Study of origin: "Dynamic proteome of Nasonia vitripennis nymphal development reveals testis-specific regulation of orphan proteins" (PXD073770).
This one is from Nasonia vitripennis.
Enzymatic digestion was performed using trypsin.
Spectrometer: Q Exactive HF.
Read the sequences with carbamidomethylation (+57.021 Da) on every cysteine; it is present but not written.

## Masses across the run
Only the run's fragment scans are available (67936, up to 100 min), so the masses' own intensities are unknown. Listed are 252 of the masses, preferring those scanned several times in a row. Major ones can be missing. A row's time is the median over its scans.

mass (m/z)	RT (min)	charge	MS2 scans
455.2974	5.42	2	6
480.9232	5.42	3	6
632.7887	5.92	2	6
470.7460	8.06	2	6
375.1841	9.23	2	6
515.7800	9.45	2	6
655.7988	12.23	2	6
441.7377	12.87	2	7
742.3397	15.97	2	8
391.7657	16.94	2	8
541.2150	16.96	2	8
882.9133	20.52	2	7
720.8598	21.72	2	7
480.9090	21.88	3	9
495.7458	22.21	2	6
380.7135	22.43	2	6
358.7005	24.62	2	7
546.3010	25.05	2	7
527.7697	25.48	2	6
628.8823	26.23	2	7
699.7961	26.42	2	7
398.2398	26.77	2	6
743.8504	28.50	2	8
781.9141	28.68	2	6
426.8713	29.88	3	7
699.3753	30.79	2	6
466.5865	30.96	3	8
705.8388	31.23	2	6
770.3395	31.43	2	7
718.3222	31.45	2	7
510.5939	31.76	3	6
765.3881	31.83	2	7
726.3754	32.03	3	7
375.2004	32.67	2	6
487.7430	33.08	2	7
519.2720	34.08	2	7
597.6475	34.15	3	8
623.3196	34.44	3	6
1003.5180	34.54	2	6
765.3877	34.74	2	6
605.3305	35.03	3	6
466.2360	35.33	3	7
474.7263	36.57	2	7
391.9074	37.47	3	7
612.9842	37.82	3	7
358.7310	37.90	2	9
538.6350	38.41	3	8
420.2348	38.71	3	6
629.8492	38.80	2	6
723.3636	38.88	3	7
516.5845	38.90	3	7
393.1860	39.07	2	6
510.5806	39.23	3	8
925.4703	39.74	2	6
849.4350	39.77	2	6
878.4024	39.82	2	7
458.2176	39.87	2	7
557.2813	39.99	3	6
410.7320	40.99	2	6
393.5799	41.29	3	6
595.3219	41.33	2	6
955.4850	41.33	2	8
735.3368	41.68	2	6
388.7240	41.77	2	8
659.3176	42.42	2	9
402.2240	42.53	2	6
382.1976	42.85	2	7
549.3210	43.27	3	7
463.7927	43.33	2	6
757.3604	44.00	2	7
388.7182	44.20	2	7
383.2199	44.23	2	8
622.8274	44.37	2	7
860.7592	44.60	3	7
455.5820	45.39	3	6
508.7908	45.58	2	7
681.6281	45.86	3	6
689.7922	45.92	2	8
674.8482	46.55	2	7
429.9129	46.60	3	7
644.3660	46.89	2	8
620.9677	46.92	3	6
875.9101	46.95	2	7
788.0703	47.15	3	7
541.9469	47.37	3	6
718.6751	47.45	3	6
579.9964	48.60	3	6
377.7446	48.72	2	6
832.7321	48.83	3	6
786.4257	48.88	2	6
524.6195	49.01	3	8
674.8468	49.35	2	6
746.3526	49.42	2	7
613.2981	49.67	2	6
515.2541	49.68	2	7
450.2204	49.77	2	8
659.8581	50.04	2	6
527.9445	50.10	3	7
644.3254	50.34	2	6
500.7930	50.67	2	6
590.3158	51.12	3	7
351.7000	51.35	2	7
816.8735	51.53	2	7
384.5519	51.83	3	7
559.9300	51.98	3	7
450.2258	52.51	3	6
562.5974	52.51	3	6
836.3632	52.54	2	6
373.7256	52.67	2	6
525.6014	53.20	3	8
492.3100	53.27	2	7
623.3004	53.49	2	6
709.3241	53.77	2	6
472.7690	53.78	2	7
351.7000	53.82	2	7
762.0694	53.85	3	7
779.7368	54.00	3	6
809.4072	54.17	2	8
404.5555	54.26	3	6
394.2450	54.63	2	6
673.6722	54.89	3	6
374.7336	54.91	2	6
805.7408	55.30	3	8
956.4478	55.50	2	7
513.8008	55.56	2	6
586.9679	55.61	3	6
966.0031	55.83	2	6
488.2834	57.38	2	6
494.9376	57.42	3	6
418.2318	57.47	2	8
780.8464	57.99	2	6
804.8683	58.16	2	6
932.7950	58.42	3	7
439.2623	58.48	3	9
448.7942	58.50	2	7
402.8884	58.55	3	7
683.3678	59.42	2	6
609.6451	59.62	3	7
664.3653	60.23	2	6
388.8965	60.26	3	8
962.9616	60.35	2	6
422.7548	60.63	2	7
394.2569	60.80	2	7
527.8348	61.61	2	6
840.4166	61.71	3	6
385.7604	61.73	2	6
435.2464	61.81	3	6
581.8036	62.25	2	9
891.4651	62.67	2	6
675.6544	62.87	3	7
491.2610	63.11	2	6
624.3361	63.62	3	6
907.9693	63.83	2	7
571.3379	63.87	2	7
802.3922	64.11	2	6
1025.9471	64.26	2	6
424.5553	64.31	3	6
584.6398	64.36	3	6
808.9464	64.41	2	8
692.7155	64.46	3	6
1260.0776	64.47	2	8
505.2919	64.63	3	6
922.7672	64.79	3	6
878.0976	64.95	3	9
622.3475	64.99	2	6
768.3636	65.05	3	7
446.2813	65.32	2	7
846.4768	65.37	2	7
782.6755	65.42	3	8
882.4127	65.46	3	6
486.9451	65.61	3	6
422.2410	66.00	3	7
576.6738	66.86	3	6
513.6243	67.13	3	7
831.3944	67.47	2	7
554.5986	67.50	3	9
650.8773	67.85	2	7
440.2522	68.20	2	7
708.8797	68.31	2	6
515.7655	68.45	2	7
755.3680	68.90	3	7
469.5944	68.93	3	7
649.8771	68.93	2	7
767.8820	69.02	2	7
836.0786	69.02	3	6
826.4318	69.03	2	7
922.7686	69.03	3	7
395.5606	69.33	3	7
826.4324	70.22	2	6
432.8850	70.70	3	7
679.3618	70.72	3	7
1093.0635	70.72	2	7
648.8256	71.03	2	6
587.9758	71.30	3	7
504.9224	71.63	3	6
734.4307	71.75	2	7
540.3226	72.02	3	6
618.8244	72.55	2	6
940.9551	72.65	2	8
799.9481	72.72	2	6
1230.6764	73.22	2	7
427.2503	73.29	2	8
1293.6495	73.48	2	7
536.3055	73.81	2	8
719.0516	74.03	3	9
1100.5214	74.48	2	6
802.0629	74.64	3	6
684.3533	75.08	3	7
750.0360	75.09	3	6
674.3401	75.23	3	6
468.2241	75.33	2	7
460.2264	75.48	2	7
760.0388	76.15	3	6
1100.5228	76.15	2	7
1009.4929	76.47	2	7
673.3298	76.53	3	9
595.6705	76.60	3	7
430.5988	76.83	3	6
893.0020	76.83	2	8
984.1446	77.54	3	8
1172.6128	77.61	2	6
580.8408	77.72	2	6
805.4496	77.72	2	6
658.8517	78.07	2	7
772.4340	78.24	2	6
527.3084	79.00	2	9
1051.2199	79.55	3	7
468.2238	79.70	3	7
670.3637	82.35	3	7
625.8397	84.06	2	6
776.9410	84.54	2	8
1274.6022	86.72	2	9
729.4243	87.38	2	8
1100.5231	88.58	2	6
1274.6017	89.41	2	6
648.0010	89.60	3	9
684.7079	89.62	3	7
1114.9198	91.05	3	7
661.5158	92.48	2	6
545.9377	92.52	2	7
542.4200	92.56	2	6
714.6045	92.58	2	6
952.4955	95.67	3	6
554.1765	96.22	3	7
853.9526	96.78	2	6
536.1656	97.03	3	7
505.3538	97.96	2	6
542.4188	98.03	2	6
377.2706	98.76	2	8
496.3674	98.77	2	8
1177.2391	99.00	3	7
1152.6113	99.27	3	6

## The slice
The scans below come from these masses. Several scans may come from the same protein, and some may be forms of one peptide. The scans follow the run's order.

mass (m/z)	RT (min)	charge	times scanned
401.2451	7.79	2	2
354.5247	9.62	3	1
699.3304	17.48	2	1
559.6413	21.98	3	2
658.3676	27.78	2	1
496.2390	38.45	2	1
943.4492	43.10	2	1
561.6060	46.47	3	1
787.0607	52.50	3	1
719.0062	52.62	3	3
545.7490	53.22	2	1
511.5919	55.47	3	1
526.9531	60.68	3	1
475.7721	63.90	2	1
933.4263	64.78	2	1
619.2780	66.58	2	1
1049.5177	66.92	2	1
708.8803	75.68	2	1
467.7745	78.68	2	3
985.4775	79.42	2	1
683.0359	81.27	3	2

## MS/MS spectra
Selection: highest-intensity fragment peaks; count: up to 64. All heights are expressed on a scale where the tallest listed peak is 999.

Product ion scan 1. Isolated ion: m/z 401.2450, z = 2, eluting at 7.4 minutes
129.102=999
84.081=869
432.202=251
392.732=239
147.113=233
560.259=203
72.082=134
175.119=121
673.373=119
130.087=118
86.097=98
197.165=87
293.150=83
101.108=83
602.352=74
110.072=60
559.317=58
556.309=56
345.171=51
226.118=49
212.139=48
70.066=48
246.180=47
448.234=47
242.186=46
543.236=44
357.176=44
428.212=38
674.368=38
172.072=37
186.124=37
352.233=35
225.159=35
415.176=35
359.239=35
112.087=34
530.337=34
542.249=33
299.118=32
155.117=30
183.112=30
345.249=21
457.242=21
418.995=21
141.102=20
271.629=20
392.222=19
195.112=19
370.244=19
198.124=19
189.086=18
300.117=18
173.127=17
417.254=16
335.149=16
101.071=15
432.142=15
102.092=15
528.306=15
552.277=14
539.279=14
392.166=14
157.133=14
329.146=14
Peptide call: KAGAEVVK (0.99)
Ion assignments:
72.08  immonium V
84.08  immonium K-NH3
101.11  a1
129.10  y1-H2O
130.09  y1-NH3
147.11  y1
183.11  b2-NH3
246.18  y2
329.15  internal-AGAE
345.25  y3
357.18  internal-GAEV
392.73  precursor-NH3++
457.24  b5
528.31  y5-NH3
539.28  b6-NH3
556.31  b6
602.35  y6

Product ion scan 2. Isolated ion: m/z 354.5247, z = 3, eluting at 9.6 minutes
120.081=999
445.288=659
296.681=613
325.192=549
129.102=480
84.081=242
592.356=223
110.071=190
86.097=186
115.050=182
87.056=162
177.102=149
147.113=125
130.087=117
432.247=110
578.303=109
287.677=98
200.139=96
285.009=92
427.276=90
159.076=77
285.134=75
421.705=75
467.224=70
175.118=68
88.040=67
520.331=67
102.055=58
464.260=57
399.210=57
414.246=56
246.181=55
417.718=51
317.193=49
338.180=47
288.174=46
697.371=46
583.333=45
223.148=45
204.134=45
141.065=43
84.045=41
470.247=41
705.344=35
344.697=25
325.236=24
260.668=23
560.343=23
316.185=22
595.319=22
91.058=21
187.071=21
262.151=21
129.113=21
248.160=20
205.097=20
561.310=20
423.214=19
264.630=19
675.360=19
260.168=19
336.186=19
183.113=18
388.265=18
Peptide call: NIHNIAHSR (0.90)
Ion assignments:
86.10  immonium L/I
87.06  a1
110.07  immonium H
129.11  immonium R
175.12  y1
200.14  a2
262.15  y2
399.21  y3
417.72  y7++
470.25  y4
583.33  y5
697.37  y6

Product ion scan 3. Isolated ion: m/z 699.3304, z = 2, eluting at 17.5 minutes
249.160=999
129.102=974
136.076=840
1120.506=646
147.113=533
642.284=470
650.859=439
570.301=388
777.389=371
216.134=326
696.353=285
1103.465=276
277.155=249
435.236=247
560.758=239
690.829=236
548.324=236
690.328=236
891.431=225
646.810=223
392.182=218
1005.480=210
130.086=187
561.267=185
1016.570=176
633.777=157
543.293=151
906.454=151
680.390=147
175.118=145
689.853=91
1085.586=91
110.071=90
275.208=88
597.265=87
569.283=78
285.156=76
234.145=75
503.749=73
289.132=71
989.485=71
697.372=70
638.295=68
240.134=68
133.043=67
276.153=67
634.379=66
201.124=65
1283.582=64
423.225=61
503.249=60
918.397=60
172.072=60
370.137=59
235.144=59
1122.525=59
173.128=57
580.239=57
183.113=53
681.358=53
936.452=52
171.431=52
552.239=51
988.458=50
Peptide call: IYDNNGGDICKK selected as M+1 (0.99)
Ion assignments:
129.10  y1-H2O
130.09  y1-NH3
133.04  immonium C(cam)
136.08  immonium Y
147.11  y1
172.07  internal-NG
249.16  a2
275.21  y2
277.16  b2
289.13  internal-CK
392.18  b3
435.24  y3
503.25  y9++
503.75  y9++ iso1
548.32  y4
552.24  y10-NH3++
560.76  y10++
633.78  y11-NH3++
642.28  y11++
690.33  precursor-NH3++
690.83  precursor-NH3++ iso1
777.39  y7
891.43  y8
988.46  y9-NH3
1005.48  y9
1103.47  y10-NH3
1120.51  y10
1283.58  y11

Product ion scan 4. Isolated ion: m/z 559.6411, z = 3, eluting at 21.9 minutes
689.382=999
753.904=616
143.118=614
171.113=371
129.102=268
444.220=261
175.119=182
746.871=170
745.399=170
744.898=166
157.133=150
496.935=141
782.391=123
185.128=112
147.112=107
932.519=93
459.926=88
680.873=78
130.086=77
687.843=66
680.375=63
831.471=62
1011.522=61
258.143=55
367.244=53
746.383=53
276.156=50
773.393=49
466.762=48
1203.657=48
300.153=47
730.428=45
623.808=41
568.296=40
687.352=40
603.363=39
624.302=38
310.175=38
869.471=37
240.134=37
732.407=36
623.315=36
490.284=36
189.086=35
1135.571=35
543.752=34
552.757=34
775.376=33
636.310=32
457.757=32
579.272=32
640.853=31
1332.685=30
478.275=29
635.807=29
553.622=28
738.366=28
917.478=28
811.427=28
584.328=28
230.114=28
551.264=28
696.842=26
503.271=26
Peptide call: AVEPIRPPASSKPGDR (0.90)
Ion assignments:
143.12  a2
171.11  b2
175.12  y1
300.15  b3
367.24  internal-PIR
444.22  y4
457.76  b9-NH3++
459.93  y13+++
640.85  y12++
680.38  y13-H2O++
680.87  y13-NH3++
689.38  y13++
744.90  y14-H2O++
745.40  y14-H2O++ iso1
746.38  y7
753.90  y14++
1011.52  y10

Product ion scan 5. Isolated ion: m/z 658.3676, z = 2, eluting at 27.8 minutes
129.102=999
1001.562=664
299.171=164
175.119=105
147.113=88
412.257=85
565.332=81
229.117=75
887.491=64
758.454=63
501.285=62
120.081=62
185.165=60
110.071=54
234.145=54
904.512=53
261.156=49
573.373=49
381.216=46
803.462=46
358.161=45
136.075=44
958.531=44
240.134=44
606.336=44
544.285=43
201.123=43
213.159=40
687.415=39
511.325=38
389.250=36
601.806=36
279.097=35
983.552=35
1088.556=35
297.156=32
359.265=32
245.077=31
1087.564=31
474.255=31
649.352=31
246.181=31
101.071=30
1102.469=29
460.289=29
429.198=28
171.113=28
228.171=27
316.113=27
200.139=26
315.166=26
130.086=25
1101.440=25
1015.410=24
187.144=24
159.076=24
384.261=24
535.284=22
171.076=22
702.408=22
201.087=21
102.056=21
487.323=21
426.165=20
Peptide call: GEKPTTEISVVR (0.99)
Ion assignments:
102.06  immonium E
159.08  a2
175.12  y1
297.16  b3-H2O
315.17  b3
429.20  internal-PTTE
460.29  y4
501.29  y9++
565.33  y10++
573.37  y5
702.41  y6
803.46  y7
887.49  y8-NH3
904.51  y8
983.55  y9-H2O
1001.56  y9

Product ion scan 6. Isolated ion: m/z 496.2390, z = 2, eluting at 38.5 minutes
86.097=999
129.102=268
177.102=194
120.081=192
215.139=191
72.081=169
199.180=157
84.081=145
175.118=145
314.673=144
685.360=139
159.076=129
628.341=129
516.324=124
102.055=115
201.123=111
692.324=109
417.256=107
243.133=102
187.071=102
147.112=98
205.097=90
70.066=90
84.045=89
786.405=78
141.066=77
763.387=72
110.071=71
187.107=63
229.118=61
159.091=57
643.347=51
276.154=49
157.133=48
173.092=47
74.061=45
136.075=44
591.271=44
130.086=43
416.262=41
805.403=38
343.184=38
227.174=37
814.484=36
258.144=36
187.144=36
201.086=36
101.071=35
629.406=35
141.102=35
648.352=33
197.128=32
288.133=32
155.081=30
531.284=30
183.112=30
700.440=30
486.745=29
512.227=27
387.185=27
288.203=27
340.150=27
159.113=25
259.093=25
Peptide call: GELTWEEK (0.99)
Ion assignments:
74.06  immonium T
84.05  immonium E-H2O
84.08  immonium K-NH3
86.10  immonium L/I
102.06  immonium E
129.10  y1-H2O
130.09  y1-NH3
147.11  y1
159.08  a2
159.09  immonium W
187.07  b2
258.14  y2-H2O
276.15  y2
387.19  y3-H2O
591.27  y4
692.32  y5
805.40  y6
Likely interfering peptide: GFTGPDQLR (2+, m/z 495.75): y1 175.12, b2 205.10, y2 288.20, y3 416.26, y4 531.28, y5 628.34, y6 685.36, y7 786.41

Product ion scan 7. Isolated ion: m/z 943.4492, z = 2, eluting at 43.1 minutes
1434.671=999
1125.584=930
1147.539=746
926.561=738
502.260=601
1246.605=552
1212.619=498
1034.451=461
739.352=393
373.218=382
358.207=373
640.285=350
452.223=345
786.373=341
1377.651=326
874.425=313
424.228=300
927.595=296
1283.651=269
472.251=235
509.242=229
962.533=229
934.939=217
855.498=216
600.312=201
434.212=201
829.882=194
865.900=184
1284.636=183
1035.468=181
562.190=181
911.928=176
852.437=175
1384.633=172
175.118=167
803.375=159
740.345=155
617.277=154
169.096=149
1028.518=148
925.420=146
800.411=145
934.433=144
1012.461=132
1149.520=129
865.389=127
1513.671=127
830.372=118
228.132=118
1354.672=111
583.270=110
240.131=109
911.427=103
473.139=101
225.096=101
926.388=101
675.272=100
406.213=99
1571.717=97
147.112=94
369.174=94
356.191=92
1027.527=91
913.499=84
Peptide call: GVASHGMVLCASVDEPTR (0.99)
Ion assignments:
175.12  y1
225.10  internal-SH
228.13  b3
356.19  y3-NH3
373.22  y3
424.23  a5
434.21  b5-H2O
452.22  b5
502.26  y4
509.24  b6
617.28  y5
640.29  b7
739.35  b8
786.37  y14++
803.38  y7
829.88  y15++
852.44  b9
865.39  y16++
874.43  y8
934.43  precursor-H2O++
934.94  precursor-NH3++
1012.46  b10
1034.45  y9
1147.54  y10
1246.61  y11
1377.65  y12
1384.63  b14
1434.67  y13
1513.67  b15
1571.72  y14

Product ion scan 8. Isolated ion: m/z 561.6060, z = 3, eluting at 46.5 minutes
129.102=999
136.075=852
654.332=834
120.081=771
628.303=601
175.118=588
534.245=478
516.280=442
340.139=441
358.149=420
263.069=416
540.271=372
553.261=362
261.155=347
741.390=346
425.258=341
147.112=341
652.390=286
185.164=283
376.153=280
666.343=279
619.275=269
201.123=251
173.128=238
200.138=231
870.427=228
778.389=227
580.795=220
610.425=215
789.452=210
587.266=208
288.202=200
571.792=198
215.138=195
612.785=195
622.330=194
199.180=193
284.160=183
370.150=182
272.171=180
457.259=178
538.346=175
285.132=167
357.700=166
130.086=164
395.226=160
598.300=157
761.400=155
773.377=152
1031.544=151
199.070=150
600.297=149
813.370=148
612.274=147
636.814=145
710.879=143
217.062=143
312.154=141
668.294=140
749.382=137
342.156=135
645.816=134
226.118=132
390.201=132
Peptide call: M[Oxidation]DIFENGAHNLHLR (0.99)
Ion assignments:
120.08  immonium F
175.12  y1
199.07  b2-CH4SO
263.07  b2
288.20  y2
312.15  b3-CH4SO
358.15  b3-H2O
376.15  b3
390.20  internal-IFE
395.23  y6++
425.26  y3
516.28  y9++
538.35  y4
540.27  precursor-CH4SO+++
571.79  y10-H2O++
580.80  y10++
645.82  y11-NH3++
652.39  y5
654.33  y11++
710.88  y12++
789.45  y6
1031.54  y9

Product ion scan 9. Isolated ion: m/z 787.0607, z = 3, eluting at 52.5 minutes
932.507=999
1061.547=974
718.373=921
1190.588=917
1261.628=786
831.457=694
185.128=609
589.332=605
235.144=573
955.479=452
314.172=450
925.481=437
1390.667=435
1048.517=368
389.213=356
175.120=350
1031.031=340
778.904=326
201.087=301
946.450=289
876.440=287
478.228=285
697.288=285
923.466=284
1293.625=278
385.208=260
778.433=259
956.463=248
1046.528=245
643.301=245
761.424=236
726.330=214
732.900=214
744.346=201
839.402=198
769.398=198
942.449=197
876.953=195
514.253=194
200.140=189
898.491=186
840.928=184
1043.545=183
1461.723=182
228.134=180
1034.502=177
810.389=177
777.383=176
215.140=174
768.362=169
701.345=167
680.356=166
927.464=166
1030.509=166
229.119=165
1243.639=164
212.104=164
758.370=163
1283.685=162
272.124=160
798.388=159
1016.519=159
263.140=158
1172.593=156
Peptide call: VYWGTATTGKPHIGYFTPM[Oxidation]SK selected as M+1 (0.85)
Ion assignments:
235.14  a2
263.14  b2
478.23  y4
840.93  y15++
876.44  y16++
946.45  y8
955.48  y18++
1016.52  y19-CH4SO++
1048.52  y19++
1293.63  y11
1461.72  y13-NH3

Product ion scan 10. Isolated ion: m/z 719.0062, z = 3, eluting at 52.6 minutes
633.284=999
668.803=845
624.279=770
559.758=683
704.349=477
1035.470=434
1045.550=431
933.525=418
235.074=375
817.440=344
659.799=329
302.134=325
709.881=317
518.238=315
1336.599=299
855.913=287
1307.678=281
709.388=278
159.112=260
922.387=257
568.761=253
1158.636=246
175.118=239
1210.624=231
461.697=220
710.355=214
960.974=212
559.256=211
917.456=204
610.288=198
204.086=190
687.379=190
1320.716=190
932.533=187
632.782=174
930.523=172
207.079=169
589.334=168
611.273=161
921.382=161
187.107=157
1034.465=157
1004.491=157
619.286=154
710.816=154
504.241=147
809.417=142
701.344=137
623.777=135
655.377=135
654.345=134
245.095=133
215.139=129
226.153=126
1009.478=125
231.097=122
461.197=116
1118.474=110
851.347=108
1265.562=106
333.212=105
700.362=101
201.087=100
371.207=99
Peptide call: M[Oxidation]SSSEEDSKIDLLDNAASVK (0.99)
Ion assignments:
207.08  a2
235.07  b2
333.21  y3
589.33  y6
687.38  y13++
704.35  y7
809.42  y15++
817.44  y8
917.46  y17++
930.52  y9
960.97  y18++
1004.49  y19++
1045.55  y10
1158.64  y11

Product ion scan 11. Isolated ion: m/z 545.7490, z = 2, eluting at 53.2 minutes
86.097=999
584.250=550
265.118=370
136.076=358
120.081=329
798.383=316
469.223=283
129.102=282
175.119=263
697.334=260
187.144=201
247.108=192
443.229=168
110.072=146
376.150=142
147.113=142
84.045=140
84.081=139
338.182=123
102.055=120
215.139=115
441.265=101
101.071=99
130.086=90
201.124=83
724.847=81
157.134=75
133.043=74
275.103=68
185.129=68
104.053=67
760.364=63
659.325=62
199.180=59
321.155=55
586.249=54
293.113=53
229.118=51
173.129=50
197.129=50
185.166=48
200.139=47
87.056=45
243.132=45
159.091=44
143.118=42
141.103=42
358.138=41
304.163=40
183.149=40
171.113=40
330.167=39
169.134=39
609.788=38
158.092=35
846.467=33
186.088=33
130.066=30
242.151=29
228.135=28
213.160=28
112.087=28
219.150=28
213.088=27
Peptide call: EYTLDMYR (0.99)
Ion assignments:
84.05  immonium E-H2O
86.10  immonium L/I
102.06  a1
104.05  immonium M
112.09  immonium R-NH3
136.08  immonium Y
158.09  y1-NH3
175.12  y1
187.14  internal-TL-CO
197.13  internal-TL-H2O
201.12  internal-LD-CO
215.14  internal-TL
229.12  internal-LD
265.12  a2
275.10  b2-H2O
293.11  b2
321.16  y2-NH3
330.17  internal-TLD
338.18  y2
376.15  b3-H2O
469.22  y3
584.25  y4
697.33  y5
798.38  y6

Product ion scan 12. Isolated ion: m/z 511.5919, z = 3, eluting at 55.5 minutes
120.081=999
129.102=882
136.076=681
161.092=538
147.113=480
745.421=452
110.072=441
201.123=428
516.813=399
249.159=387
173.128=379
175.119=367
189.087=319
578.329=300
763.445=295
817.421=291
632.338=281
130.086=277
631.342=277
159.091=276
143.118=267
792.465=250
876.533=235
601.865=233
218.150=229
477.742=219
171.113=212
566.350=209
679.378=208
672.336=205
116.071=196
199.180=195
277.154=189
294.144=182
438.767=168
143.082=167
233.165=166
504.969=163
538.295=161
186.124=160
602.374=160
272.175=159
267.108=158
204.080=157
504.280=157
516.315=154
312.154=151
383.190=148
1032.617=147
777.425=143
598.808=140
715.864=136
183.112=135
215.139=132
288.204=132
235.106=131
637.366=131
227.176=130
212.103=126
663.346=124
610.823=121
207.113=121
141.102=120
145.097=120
Peptide call: LNGQSSPAKSSEEAK (0.40)
Ion assignments:
129.10  y1-H2O
130.09  y1-NH3
147.11  y1
201.12  y2-NH3
218.15  y2

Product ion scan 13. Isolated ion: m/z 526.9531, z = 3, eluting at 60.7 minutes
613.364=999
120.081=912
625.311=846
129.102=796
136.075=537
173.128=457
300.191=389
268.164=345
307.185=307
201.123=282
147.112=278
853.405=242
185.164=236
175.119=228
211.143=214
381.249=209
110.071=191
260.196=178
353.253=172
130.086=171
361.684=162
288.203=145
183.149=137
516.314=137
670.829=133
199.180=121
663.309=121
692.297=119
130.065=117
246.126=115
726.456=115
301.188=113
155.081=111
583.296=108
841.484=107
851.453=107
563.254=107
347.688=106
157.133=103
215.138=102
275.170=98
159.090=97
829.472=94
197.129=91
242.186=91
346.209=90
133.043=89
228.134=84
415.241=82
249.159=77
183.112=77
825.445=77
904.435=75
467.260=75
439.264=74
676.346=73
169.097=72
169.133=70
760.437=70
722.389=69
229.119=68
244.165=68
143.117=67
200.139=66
Peptide call: IHLM[Oxidation]NPMIPGLAGAK (0.99)
Ion assignments:
110.07  immonium H
129.10  y1-H2O
130.09  y1-NH3
147.11  y1
200.14  y2-H2O
201.12  y2-NH3
268.16  internal-IPG
275.17  y3
307.19  y7++
346.21  y4
361.68  b6++
381.25  internal-IPGL
467.26  internal-PGLAGA
516.31  y6
613.36  y7
625.31  b5
726.46  y8
853.41  b7

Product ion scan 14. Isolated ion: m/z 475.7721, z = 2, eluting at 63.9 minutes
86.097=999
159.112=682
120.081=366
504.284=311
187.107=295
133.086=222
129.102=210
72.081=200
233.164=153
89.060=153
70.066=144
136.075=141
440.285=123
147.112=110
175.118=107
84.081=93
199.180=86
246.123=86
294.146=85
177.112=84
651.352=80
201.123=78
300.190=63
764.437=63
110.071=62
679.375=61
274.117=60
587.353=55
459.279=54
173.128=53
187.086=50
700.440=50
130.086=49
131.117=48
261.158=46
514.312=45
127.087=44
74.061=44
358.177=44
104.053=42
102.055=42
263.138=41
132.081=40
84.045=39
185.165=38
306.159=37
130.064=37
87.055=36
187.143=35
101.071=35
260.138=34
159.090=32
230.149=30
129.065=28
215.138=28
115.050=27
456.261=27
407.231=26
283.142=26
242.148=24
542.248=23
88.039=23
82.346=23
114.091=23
Peptide call: SVLFPLM[Oxidation]K (0.99)
Ion assignments:
70.07  immonium P
72.08  immonium V
84.08  immonium K-NH3
86.10  immonium L/I
104.05  immonium M
120.08  immonium F
129.10  y1-H2O
130.09  y1-NH3
147.11  y1
159.11  a2
187.11  b2
230.15  y2-CH4SO
233.16  internal-LF-CO
261.16  internal-LF
294.15  y2
300.19  b3
358.18  internal-PLM[Oxidation]
407.23  y3
440.29  y4-CH4SO
504.28  y4
587.35  y5-CH4SO
651.35  y5
700.44  y6-CH4SO
764.44  y6

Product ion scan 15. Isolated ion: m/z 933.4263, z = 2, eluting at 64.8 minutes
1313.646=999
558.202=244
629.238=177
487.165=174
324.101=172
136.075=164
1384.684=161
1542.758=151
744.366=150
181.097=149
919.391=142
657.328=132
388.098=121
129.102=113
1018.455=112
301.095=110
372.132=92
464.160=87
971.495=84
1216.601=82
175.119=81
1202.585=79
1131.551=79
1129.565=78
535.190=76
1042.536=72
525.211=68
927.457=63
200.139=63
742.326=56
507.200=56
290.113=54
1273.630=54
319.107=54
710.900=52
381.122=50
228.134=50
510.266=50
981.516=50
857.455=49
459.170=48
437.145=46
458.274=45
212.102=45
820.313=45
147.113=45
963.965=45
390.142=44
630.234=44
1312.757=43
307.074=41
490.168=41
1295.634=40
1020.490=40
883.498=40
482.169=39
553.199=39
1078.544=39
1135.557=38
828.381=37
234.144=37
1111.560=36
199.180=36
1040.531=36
Peptide call: no reliable match

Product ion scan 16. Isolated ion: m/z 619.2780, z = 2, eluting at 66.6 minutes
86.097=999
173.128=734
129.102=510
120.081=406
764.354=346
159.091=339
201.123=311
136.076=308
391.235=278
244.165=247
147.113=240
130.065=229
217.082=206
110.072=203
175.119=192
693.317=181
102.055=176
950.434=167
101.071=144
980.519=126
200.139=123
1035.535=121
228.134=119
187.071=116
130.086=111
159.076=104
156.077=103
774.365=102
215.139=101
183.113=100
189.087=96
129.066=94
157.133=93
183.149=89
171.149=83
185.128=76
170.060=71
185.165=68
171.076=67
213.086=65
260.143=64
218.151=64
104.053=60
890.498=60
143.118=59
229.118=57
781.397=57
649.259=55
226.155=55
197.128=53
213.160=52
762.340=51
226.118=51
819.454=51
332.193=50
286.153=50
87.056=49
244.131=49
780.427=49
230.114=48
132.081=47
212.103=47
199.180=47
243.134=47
Peptide call: DATWACNLMR (0.99)
Ion assignments:
86.10  immonium L/I
87.06  immonium N
104.05  immonium M
159.08  a2
159.09  immonium W
175.12  y1
187.07  b2
693.32  y5
764.35  y6
950.43  y7

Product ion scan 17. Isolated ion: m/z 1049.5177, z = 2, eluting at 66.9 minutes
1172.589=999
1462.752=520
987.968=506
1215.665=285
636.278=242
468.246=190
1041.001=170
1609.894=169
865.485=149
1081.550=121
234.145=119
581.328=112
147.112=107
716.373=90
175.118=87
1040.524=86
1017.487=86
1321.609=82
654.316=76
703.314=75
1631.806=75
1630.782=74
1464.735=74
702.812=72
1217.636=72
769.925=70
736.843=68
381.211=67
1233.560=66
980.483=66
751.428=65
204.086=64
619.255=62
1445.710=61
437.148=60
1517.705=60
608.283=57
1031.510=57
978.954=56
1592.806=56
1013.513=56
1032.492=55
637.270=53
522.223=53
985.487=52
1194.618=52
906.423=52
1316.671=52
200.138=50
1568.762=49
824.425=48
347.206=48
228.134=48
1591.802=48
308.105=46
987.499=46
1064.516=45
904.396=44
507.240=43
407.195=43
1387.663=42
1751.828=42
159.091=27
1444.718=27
Peptide call: KAFCEPGNITDNGLLSFSK (0.99)
Ion assignments:
147.11  y1
200.14  b2
228.13  internal-NI
234.15  y2
308.11  internal-FC
347.21  b3
381.21  y3
437.15  internal-FCE
468.25  y4
507.24  b4
581.33  y5
608.28  b11-H2O++
619.26  b5-NH3
636.28  b5
702.81  b13++
703.31  b13++ iso1
751.43  y7
865.49  y8
904.40  b8
985.49  y18++
1017.49  b9
1040.52  precursor-H2O++
1041.00  precursor-NH3++
1064.52  y10-NH3
1081.55  y10
1194.62  y11
1233.56  b11
1444.72  y14-H2O
1445.71  y14-NH3
1462.75  y14
1517.71  b14
1591.80  y15
1592.81  y15 iso1
1630.78  b15
1751.83  y16

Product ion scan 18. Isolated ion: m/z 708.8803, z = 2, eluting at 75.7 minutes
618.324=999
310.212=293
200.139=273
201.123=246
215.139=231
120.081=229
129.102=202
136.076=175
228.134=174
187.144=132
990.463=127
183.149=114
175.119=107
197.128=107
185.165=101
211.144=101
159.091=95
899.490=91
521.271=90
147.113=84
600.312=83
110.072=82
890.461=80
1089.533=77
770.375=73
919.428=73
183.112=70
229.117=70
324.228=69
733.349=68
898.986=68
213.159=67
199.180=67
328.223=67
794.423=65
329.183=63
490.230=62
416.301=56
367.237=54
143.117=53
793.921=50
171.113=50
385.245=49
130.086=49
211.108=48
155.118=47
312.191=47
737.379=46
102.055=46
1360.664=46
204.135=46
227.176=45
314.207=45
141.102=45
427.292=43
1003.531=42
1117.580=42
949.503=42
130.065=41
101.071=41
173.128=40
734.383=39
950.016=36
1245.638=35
Peptide call: LTIVAWDPPGYGK (0.99)
Ion assignments:
129.10  y1-H2O
130.09  y1-NH3
136.08  immonium Y
143.12  internal-VA-CO
147.11  y1
159.09  immonium W
171.11  internal-VA
185.17  internal-IV-CO
187.14  a2
197.13  b2-H2O
204.14  y2
213.16  internal-IV
215.14  b2
310.21  b3-H2O
314.21  internal-TIV
328.22  b3
385.25  internal-TIVA
427.29  b4
521.27  y5
618.32  y6
733.35  y7
919.43  y8
990.46  y9
1089.53  y10
Likely interfering peptide: NITPILLDQNINNMDKLR (3+, m/z 709.05): y1 175.12, b2 228.13, b3 329.18, y3 416.30, y8 1003.53, y9 1117.58, y10 1245.64, y11 1360.66

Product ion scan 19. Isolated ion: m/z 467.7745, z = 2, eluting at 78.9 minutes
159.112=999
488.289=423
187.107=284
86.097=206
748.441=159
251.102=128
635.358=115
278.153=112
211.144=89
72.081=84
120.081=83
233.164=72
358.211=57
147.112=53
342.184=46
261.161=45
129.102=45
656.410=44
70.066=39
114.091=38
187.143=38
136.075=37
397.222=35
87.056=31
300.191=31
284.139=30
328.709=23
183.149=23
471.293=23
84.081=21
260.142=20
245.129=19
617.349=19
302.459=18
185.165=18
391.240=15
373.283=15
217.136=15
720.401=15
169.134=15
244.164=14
Compared with scan 14, the neutral mass is about 16.00 Da lighter. Recurring here: scan 14's b2, b3 and y1. Shifted by that mass: that scan's y2 to 278.15, y3 to 391.24, y4 to 488.29, y5 to 635.36, y6 to 748.44.
Peptide call: SVLFPLMK (0.99)
Ion assignments:
70.07  immonium P
72.08  immonium V
84.08  immonium K-NH3
86.10  immonium L/I
120.08  immonium F
129.10  y1-H2O
147.11  y1
159.11  a2
183.15  internal-PL-CO
187.11  b2
211.14  internal-PL
233.16  internal-LF-CO
245.13  internal-FP
260.14  y2-H2O
261.16  internal-LF
278.15  y2
300.19  b3
342.18  internal-PLM
358.21  internal-LFP
391.24  y3
471.29  internal-LFPL
488.29  y4
635.36  y5
748.44  y6

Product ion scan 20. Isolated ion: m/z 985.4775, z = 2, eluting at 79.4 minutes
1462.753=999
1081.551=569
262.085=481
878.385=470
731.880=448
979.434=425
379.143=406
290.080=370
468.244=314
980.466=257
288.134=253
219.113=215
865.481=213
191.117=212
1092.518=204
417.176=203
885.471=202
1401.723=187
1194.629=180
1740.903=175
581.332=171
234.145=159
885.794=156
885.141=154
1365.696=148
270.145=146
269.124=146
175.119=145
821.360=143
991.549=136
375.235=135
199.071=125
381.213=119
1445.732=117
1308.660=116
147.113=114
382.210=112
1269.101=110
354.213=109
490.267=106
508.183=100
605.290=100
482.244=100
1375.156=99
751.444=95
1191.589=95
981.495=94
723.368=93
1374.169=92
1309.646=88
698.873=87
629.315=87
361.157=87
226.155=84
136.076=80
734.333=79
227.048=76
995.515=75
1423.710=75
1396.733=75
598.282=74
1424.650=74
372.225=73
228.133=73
Relative to scan 17, this peptide measures about 128.08 Da lighter. The peaks in common include that scan's y2, y3, y4, y5, y8, y10, y11 and y14.
Peptide call: AFCEPGNITDNGLLSFSK (0.90)
Ion assignments:
147.11  y1
191.12  a2
219.11  b2
228.13  internal-NI
234.15  y2
262.09  internal-CE-CO
269.12  internal-PGN
290.08  internal-CE
379.14  b3
381.21  y3
382.21  internal-PGNI
468.24  y4
482.24  y9-NH3++
508.18  b4
581.33  y5
598.28  internal-PGNITD
723.37  y14-NH3++
731.88  y14++
865.48  y8
1081.55  y10
1194.63  y11
1365.70  y13
1445.73  y14-NH3
1462.75  y14

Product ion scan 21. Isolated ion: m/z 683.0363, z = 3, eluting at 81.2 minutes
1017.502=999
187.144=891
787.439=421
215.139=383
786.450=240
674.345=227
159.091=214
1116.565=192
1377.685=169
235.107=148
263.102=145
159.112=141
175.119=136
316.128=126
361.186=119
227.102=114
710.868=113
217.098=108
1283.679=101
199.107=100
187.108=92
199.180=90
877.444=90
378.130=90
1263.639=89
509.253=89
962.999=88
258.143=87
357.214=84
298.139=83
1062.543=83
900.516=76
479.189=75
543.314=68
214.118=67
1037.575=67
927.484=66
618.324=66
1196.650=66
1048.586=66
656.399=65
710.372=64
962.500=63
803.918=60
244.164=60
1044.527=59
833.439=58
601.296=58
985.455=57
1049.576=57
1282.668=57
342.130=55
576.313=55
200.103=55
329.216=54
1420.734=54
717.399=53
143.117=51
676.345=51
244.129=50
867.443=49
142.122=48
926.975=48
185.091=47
Peptide call: TIVSGLVNFVPIEEMKDR (0.90)
Ion assignments:
175.12  y1
187.14  a2
215.14  b2
244.13  internal-VSG
258.14  internal-SGL
357.21  internal-IVSG
361.19  internal-VNF
509.25  y8++
867.44  y15++
1017.50  y8
1116.57  y9
1263.64  y10
1377.69  y11

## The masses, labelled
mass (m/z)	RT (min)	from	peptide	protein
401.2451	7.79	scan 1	KAGAEVVK	Tyrosine--tRNA ligase (A0A7M7QIR2)
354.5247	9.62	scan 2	NIHNIAHSR	Neurobeachin (A0A7M7IUR7)
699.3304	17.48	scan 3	IYDNNGGDICKK selected as M+1	AB hydrolase-1 domain-containing protein (A0A7M7HCX3)
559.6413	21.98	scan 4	AVEPIRPPASSKPGDR	Tyrosine--tRNA ligase (A0A7M7QIR2)
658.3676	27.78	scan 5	GEKPTTEISVVR	Neurobeachin (A0A7M7IUR7)
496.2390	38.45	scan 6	GELTWEEK	Tyrosine--tRNA ligase (A0A7M7QIR2)
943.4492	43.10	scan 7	GVASHGMVLCASVDEPTR	Tyrosine--tRNA ligase (A0A7M7QIR2)
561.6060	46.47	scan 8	M[Oxidation]DIFENGAHNLHLR	AB hydrolase-1 domain-containing protein (A0A7M7HCX3)
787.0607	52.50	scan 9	VYWGTATTGKPHIGYFTPM[Oxidation]SK selected as M+1	Tyrosine--tRNA ligase (A0A7M7QIR2)
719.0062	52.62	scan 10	M[Oxidation]SSSEEDSKIDLLDNAASVK	Tyrosine--tRNA ligase (A0A7M7QIR2)
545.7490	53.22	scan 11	EYTLDMYR	Tyrosine--tRNA ligase (A0A7M7QIR2)
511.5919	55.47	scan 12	LNGQSSPAKSSEEAK (only a guess)	Neurobeachin (A0A7M7IUR7), if the peptide is right
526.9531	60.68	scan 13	IHLM[Oxidation]NPMIPGLAGAK	Tyrosine--tRNA ligase (A0A7M7QIR2)
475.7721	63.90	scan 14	SVLFPLM[Oxidation]K	Tyrosine--tRNA ligase (A0A7M7QIR2)
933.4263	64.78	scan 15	not assigned	-
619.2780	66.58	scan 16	DATWACNLMR	AB hydrolase-1 domain-containing protein (A0A7M7HCX3)
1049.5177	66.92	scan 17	KAFCEPGNITDNGLLSFSK	Tyrosine--tRNA ligase (A0A7M7QIR2)
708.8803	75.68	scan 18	LTIVAWDPPGYGK	AB hydrolase-1 domain-containing protein (A0A7M7HCX3)
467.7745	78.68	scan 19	SVLFPLMK	Tyrosine--tRNA ligase (A0A7M7QIR2)
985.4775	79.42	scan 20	AFCEPGNITDNGLLSFSK	Tyrosine--tRNA ligase (A0A7M7QIR2)
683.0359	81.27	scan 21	TIVSGLVNFVPIEEMKDR	Tyrosine--tRNA ligase (A0A7M7QIR2)

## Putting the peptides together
- Scans 1, 4, 6, 7, 9, 10, 11, 13, 14, 17, 19, 20 and 21: 12 peptides of Tyrosine--tRNA ligase (A0A7M7QIR2). These scans cover residues 60-67, 95-115, 185-192, 204-211, 265-299, 304-330, 454-471 and 486-519 of its 582 residues.
- Scans 2 and 5: 2 peptides of Neurobeachin (A0A7M7IUR7). These scans cover residues 2184-2192 and 2214-2225 of its 3331 residues. Scan 12 may belong here too.
- Scans 3, 8, 16 and 18: 4 peptides of AB hydrolase-1 domain-containing protein (100119762, A0A7M7HCX3). These scans cover residues 89-101, 117-126, 216-227 and 264-277 of its 292 residues.